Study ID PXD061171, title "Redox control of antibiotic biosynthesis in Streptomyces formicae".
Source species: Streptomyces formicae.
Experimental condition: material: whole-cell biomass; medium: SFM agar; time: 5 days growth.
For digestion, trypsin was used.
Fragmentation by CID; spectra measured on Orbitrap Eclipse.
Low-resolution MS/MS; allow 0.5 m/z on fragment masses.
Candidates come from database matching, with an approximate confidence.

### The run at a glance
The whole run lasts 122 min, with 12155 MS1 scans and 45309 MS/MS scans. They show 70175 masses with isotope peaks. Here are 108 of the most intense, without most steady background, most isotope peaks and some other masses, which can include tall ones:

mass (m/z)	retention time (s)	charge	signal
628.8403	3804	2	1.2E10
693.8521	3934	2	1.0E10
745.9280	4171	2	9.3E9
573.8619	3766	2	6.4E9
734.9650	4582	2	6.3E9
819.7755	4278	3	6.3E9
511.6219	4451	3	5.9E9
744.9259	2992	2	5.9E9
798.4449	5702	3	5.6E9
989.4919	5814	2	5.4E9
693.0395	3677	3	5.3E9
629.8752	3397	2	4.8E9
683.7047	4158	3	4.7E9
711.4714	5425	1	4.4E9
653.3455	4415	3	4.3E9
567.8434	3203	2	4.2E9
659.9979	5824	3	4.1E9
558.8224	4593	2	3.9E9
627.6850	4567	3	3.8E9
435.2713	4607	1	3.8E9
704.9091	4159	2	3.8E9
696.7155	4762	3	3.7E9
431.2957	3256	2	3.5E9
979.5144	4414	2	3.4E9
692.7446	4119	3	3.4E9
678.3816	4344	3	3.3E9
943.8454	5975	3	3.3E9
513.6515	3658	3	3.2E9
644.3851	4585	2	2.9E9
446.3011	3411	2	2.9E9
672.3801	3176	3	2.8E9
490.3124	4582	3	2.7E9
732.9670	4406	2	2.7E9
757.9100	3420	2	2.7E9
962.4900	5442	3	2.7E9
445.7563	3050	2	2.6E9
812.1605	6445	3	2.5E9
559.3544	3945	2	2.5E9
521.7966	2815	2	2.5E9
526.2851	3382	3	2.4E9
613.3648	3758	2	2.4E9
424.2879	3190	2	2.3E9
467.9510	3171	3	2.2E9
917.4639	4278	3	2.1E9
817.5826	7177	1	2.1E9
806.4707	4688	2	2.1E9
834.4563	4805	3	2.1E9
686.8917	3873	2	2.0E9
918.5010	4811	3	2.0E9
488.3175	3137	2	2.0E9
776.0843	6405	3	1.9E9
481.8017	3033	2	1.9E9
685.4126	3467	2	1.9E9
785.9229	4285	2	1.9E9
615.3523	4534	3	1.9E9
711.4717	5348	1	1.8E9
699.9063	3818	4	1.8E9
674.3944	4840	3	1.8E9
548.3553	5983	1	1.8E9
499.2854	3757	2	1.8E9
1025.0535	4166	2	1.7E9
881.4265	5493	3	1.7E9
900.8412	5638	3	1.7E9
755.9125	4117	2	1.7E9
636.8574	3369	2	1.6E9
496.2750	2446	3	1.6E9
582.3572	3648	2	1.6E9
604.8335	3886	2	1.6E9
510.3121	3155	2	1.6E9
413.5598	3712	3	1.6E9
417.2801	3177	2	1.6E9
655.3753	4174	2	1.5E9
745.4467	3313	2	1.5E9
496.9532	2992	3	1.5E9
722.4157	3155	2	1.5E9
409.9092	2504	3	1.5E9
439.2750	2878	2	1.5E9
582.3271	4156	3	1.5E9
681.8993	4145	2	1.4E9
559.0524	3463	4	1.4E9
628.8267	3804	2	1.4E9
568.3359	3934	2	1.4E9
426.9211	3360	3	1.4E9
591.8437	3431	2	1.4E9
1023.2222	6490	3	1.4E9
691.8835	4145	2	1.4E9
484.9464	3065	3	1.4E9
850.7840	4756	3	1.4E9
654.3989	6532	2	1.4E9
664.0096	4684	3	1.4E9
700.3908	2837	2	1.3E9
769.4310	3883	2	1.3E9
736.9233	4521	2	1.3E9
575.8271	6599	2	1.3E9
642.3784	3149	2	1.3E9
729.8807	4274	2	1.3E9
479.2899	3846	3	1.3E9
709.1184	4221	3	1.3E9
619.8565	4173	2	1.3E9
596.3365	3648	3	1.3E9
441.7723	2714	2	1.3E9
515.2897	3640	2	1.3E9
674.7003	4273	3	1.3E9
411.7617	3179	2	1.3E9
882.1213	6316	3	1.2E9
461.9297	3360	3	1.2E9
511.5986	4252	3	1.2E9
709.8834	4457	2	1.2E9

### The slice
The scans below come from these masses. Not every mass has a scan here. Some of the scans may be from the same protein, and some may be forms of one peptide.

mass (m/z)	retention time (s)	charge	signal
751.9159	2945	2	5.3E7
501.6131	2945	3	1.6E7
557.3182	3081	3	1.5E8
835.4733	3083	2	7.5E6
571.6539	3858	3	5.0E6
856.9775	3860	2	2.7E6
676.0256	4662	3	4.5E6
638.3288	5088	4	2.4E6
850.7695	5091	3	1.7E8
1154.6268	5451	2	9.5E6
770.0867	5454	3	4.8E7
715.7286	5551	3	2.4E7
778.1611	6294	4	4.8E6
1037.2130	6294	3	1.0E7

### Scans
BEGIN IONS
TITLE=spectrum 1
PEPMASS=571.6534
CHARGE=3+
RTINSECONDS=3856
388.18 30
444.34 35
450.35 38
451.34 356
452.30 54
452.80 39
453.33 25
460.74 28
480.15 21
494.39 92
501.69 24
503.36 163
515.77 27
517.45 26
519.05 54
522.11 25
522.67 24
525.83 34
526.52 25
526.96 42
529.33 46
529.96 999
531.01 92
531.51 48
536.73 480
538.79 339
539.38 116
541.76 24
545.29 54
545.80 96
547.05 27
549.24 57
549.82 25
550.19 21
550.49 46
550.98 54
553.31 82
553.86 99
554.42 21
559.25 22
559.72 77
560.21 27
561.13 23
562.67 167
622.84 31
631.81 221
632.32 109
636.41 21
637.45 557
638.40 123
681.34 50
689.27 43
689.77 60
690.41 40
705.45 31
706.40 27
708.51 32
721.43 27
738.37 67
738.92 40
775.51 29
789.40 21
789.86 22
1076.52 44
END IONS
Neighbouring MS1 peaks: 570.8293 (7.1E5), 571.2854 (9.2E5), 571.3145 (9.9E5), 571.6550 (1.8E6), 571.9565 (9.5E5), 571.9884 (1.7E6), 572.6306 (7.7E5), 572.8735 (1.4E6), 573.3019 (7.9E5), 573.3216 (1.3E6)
Fragment assignments:
- 451.34: y1
- 452.30: y1 isotope
- 494.39: b8-H2O++
- 503.36: b8++
- 529.96: b9-H2O++
- 538.79: b9++
- 545.80: y7-H2O++
- 631.81: b10++
- 637.45: y2
- 638.40: y2 isotope
- 708.51: y3
- 775.51: b6
- 1076.52: b9
Likeliest peptide: [+304.2071]-GGGEAVETAWK[+304.2071]
Est. probability: 0.99

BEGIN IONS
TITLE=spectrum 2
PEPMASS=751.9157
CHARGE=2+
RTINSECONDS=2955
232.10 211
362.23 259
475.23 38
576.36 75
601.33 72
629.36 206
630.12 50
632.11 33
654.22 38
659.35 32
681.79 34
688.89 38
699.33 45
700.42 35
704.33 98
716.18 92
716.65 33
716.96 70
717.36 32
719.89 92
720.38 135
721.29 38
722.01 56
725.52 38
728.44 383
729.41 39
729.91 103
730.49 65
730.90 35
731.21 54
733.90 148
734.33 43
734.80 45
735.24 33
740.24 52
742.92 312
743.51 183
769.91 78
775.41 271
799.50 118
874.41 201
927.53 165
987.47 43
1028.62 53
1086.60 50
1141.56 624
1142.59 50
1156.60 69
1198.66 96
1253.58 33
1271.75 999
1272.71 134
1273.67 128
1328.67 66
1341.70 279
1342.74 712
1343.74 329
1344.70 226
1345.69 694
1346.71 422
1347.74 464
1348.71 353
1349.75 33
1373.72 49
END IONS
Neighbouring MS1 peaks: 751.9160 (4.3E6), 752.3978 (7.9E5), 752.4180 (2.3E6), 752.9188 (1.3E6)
Fragment assignments:
- 232.10: y2
- 362.23: b1
- 475.23: y4
- 576.36: y5
- 601.33: a4
- 629.36: b4
- 704.33: y6
- 728.44: b5
- 729.41: b5 isotope
- 742.92: prec-H2O++
- 775.41: y7
- 799.50: b6
- 874.41: y8
- 927.53: b7
- 987.47: y9
- 1028.62: b8
- 1141.56: y11
- 1142.59: y11 isotope
- 1156.60: b9
- 1253.58: b10-H2O
- 1271.75: b10
- 1272.71: b10 isotope
- 1328.67: b11
Likeliest peptide: [+304.2071]-GPGLVAQTQDGR
Est. probability: 0.99

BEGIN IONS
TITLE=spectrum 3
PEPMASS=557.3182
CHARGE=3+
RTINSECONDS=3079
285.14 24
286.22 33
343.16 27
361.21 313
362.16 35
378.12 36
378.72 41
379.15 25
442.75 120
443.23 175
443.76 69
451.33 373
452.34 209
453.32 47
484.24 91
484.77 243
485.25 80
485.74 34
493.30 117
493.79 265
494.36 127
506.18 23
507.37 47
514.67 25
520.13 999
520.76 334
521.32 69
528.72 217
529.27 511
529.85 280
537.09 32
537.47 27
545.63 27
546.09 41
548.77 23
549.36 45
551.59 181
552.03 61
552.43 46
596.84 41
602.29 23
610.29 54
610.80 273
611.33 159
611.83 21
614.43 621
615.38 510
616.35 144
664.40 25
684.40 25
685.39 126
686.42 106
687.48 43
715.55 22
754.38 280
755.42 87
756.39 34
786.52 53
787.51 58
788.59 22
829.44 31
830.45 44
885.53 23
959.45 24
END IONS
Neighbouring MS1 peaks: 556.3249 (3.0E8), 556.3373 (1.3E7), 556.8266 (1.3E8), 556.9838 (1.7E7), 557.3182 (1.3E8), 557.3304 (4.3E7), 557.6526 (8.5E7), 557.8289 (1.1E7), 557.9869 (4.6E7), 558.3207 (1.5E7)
Fragment assignments:
- 443.23: b5++
- 451.33: y1
- 484.24: b6-H2O++
- 493.30: b6++
- 529.27: b7++
- 551.59: prec-H2O+++
- 610.80: b8++
- 614.43: y2
- 684.40: b3
- 685.39: y3
- 786.52: y4
Likeliest peptide: [+304.2071]-HELAETAYK[+304.2071]
Est. probability: 0.99

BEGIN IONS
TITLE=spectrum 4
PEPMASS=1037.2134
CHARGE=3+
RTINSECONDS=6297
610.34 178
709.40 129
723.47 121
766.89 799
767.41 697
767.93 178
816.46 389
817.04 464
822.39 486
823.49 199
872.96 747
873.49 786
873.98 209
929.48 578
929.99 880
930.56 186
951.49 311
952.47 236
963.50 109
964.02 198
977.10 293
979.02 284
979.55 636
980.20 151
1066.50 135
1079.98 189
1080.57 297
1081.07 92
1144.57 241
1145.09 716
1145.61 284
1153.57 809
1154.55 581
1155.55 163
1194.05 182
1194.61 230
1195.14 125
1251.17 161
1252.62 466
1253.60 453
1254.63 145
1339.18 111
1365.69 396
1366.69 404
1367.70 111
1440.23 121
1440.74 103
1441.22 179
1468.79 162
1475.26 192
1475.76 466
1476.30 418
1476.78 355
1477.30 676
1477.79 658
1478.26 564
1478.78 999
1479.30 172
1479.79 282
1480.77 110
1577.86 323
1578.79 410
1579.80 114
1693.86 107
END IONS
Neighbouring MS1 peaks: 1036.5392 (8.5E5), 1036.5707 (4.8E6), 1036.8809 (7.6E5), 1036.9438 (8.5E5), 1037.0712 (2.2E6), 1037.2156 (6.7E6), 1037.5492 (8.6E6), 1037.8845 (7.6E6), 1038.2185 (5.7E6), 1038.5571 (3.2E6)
Fragment assignments:
- 610.34: y5
- 709.40: b6++
- 723.47: y6
- 766.89: b7++
- 816.46: b8++
- 822.39: y7 or b4
- 872.96: b9++
- 929.99: b10++
- 951.49: y8
- 952.47: y8 isotope
- 979.55: b11++
- 1066.50: y9
- 1080.57: b13++
- 1144.57: b14++ or y17++
- 1153.57: y10
- 1154.55: y10 isotope
- 1194.61: b15++
- 1251.17: b16++
- 1252.62: y11
- 1253.60: y11 isotope
- 1339.18: y20++
- 1365.69: y12
- 1366.69: b18++
- 1440.23: b19++
- 1478.78: y13
- 1577.86: y14
Likeliest peptide: [+304.2071]-EIC[+57.0215]DK[+304.2071]YDVLLVSDEVIC[+57.0215]AFGR
Est. probability: 0.99

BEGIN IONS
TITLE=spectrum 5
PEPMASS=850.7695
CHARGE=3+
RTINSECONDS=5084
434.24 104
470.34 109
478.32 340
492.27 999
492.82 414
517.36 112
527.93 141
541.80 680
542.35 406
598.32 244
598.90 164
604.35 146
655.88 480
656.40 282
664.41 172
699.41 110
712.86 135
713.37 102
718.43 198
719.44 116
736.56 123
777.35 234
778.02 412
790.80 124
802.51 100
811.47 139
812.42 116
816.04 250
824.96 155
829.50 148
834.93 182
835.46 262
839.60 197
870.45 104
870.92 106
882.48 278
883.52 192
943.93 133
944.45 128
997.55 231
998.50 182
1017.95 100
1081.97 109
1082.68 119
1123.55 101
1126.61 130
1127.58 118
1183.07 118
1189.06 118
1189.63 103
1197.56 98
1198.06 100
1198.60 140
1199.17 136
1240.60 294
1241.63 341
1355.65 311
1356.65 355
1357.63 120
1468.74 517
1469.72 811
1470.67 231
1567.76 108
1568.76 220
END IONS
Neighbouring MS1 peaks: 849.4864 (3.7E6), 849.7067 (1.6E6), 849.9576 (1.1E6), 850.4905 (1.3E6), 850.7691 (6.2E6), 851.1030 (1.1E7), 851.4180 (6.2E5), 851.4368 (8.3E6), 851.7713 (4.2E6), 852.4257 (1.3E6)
Fragment assignments:
- 434.24: b1
- 492.27: b6++
- 517.36: y4
- 541.80: b7++
- 598.32: b8++
- 604.35: b3
- 655.88: b9++
- 664.41: y5
- 712.86: b10++
- 718.43: b4
- 719.44: b4 isotope
- 777.35: b11++
- 811.47: y6
- 829.50: b5-NH3
- 834.93: b12++
- 870.92: b13++
- 882.48: y7
- 883.52: y7 isotope
- 943.93: b14++
- 997.55: y8
- 998.50: y8 isotope
- 1082.68: b7
- 1126.61: y9
- 1189.06: b18++
- 1240.60: y10
- 1355.65: y11
- 1468.74: y12
- 1567.76: y13
Likeliest peptide: [+304.2071]-EGLNQHVLDNEDAFFQTLR
Est. probability: 0.99

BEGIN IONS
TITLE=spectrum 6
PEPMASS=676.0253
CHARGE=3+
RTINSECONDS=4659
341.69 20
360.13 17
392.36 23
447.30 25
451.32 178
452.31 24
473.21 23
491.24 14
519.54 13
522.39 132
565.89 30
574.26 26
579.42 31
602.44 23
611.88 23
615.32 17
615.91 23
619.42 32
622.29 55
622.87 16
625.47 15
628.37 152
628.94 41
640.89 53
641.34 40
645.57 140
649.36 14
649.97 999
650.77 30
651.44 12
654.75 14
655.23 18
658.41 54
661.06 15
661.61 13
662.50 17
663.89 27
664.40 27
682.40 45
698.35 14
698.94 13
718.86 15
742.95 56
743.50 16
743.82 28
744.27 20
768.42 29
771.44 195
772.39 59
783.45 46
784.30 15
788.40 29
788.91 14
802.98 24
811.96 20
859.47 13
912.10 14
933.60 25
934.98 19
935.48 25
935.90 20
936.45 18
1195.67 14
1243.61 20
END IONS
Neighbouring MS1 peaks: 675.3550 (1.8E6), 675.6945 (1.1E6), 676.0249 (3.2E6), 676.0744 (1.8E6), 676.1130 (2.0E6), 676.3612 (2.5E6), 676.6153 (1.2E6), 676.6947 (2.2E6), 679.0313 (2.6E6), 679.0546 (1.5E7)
Fragment assignments:
- 392.36: y4++
- 451.32: y1
- 452.31: b1
- 522.39: y2
- 565.89: b7++
- 619.42: y8-H2O++
- 622.29: b8++
- 628.37: y8++
- 663.89: b9-H2O++
- 682.40: y3
- 771.44: b4
- 772.39: b4 isotope
- 783.45: y4
- 784.30: y4 isotope
- 1243.61: b8
Likeliest peptide: [+304.2071]-FGYVPDM[+15.9949]ITC[+57.0215]AK[+304.2071]
Est. probability: 0.99

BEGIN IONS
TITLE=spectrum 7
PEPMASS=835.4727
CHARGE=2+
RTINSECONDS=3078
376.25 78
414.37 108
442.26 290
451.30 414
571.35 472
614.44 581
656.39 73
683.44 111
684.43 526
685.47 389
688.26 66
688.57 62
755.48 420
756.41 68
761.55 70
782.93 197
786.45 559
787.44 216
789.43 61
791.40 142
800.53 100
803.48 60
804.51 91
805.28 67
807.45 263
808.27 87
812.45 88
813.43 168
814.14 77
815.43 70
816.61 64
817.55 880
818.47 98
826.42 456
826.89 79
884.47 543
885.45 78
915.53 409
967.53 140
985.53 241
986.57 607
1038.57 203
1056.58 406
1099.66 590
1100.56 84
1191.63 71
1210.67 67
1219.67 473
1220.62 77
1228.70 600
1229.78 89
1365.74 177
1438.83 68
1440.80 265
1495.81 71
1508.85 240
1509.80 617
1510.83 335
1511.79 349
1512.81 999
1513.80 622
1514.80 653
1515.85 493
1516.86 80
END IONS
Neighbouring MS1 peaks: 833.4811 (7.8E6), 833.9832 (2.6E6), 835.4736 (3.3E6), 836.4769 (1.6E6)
Same neutral mass as scan 3, at another charge and at about the same time. The peaks in common include that scan's b3, y1, y2, y3 and y4.
Fragment assignments:
- 414.37: a1
- 442.26: b1
- 451.30: y1
- 571.35: b2
- 614.44: y2
- 656.39: a3
- 684.43: b3
- 685.47: y3
- 755.48: b4
- 756.41: b4 isotope
- 786.45: y4
- 787.44: y4 isotope
- 826.42: prec-H2O++
- 884.47: b5
- 885.45: b5 isotope
- 915.53: y5
- 967.53: b6-H2O
- 985.53: b6
- 986.57: y6
- 1038.57: b7-H2O
- 1056.58: b7
- 1099.66: y7
- 1100.56: y7 isotope
- 1191.63: a8
- 1210.67: y8-H2O
- 1219.67: b8
- 1220.62: b8 isotope
- 1228.70: y8
- 1229.78: y8 isotope
Likeliest peptide: [+304.2071]-HELAETAYK[+304.2071]
Est. probability: 0.99

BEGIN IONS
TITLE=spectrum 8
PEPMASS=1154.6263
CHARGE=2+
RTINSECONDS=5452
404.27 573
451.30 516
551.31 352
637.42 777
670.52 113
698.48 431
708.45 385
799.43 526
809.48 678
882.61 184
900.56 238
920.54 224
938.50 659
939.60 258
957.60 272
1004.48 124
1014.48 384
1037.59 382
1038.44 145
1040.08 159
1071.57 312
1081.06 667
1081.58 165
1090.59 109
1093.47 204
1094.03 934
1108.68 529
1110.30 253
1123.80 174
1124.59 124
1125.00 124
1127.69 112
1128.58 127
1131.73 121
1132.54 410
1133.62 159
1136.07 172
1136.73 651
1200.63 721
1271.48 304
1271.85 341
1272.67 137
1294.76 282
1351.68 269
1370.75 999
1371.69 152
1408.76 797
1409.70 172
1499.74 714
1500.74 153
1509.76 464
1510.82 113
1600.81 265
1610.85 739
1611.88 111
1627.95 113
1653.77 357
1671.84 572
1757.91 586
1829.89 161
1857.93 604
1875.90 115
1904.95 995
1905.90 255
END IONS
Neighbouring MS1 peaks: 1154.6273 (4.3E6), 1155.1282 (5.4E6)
Against scan 1, the neutral mass is about 595.30 Da heavier. Recurring here: that scan's y1, y2 and y3. Moved by the same mass: scan 1's b6 to 1370.75 (b11 here), b9 to 1671.84 (b14 here).
Fragment assignments:
- 404.27: b1
- 451.30: y1
- 551.31: b2
- 637.42: y2
- 670.52: a3
- 698.48: b3
- 708.45: y3
- 799.43: b4
- 809.48: y4
- 882.61: b5-H2O
- 900.56: b5
- 920.54: y5-H2O
- 938.50: y5
- 957.60: b6
- 1014.48: b7
- 1037.59: y6
- 1038.44: y6 isotope
- 1071.57: b8
- 1090.59: y7-H2O
- 1108.68: y7
- 1200.63: b9
- 1294.76: y9
- 1351.68: y10
- 1370.75: b11
- 1371.69: b11 isotope
- 1408.76: y11
- 1409.70: y11 isotope
- 1499.74: b12
- 1500.74: b12 isotope
- 1509.76: y12
- 1510.82: y12 isotope
- 1600.81: b13
- 1610.85: y13
- 1611.88: y13 isotope
- 1671.84: b14
- 1757.91: y14
- 1829.89: a15
- 1857.93: b15
- 1904.95: y15
- 1905.90: y15 isotope
Likeliest peptide: [+304.2071]-VFFTTGGGEAVETAWK[+304.2071]
Est. probability: 0.99

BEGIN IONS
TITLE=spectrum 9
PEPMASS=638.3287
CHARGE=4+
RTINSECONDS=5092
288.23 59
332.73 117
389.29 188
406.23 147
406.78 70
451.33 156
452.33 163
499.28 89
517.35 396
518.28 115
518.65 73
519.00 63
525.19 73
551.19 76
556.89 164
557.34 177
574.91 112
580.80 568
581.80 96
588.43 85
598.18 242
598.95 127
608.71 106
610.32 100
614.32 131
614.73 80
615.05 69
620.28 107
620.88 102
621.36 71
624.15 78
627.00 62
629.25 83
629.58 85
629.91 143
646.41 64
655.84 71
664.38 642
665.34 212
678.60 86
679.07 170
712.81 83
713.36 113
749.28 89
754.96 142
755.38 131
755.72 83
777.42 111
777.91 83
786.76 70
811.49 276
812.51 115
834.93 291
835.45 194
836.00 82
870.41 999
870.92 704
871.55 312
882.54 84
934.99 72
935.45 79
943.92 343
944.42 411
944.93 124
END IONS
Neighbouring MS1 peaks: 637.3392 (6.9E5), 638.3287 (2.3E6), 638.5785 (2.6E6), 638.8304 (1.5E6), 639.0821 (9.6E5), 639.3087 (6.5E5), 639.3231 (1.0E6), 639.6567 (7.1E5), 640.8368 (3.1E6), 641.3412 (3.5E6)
Same neutral mass as scan 5, at another charge and at about the same time. Recurring here: that scan's b10++, b11++, b12++, b14++, y4, y5, y6 and y7.
Fragment assignments:
- 288.23: y2
- 389.29: y3
- 406.23: a1 or y6++
- 499.28: y4-H2O or y8++
- 517.35: y4
- 518.28: y4 isotope
- 620.88: y10++
- 646.41: y5-H2O
- 655.84: b9++
- 664.38: y5
- 665.34: y5 isotope
- 678.60: y11++
- 712.81: b10++
- 777.42: b11++
- 811.49: y6
- 812.51: y6 isotope
- 834.93: b12++
- 870.41: b13++
- 882.54: y7
- 934.99: b14-H2O++
- 944.42: b14++
Likeliest peptide: [+304.2071]-EGLNQHVLDNEDAFFQTLR
Est. probability: 0.99

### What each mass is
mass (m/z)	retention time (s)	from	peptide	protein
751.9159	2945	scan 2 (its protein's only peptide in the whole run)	[+304.2071]-GPGLVAQTQDGR	Uncharacterized protein (A0A291Q7B9) (rests on one peptide)
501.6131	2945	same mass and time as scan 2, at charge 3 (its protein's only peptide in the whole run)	[+304.2071]-GPGLVAQTQDGR	Uncharacterized protein (A0A291Q7B9) (rests on one peptide)
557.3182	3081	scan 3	[+304.2071]-HELAETAYK[+304.2071]	Omega-amino acid--pyruvate aminotransferase (A0A291QH32)
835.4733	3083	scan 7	[+304.2071]-HELAETAYK[+304.2071]	Omega-amino acid--pyruvate aminotransferase (A0A291QH32)
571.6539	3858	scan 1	[+304.2071]-GGGEAVETAWK[+304.2071]	Omega-amino acid--pyruvate aminotransferase (A0A291QH32)
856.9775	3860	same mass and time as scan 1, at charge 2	[+304.2071]-GGGEAVETAWK[+304.2071]	Omega-amino acid--pyruvate aminotransferase (A0A291QH32)
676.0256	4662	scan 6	[+304.2071]-FGYVPDM[+15.9949]ITC[+57.0215]AK[+304.2071]	Omega-amino acid--pyruvate aminotransferase (A0A291QH32)
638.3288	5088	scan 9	[+304.2071]-EGLNQHVLDNEDAFFQTLR	Omega-amino acid--pyruvate aminotransferase (A0A291QH32)
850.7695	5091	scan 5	[+304.2071]-EGLNQHVLDNEDAFFQTLR	Omega-amino acid--pyruvate aminotransferase (A0A291QH32)
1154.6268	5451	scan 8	[+304.2071]-VFFTTGGGEAVETAWK[+304.2071]	Omega-amino acid--pyruvate aminotransferase (A0A291QH32)
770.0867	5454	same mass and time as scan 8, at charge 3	[+304.2071]-VFFTTGGGEAVETAWK[+304.2071]	Omega-amino acid--pyruvate aminotransferase (A0A291QH32)
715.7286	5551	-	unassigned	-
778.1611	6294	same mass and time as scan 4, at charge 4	[+304.2071]-EIC[+57.0215]DK[+304.2071]YDVLLVSDEVIC[+57.0215]AFGR	Omega-amino acid--pyruvate aminotransferase (A0A291QH32)
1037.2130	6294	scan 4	[+304.2071]-EIC[+57.0215]DK[+304.2071]YDVLLVSDEVIC[+57.0215]AFGR	Omega-amino acid--pyruvate aminotransferase (A0A291QH32)

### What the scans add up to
- Scans 1, 3, 4, 5, 6, 7, 8 and 9: 6 peptides of Omega-amino acid--pyruvate aminotransferase (KY5_5809c, A0A291QH32). These scans cover residues 70-78, 114-129, 248-268, 278-289 and 344-362 of its 459 residues.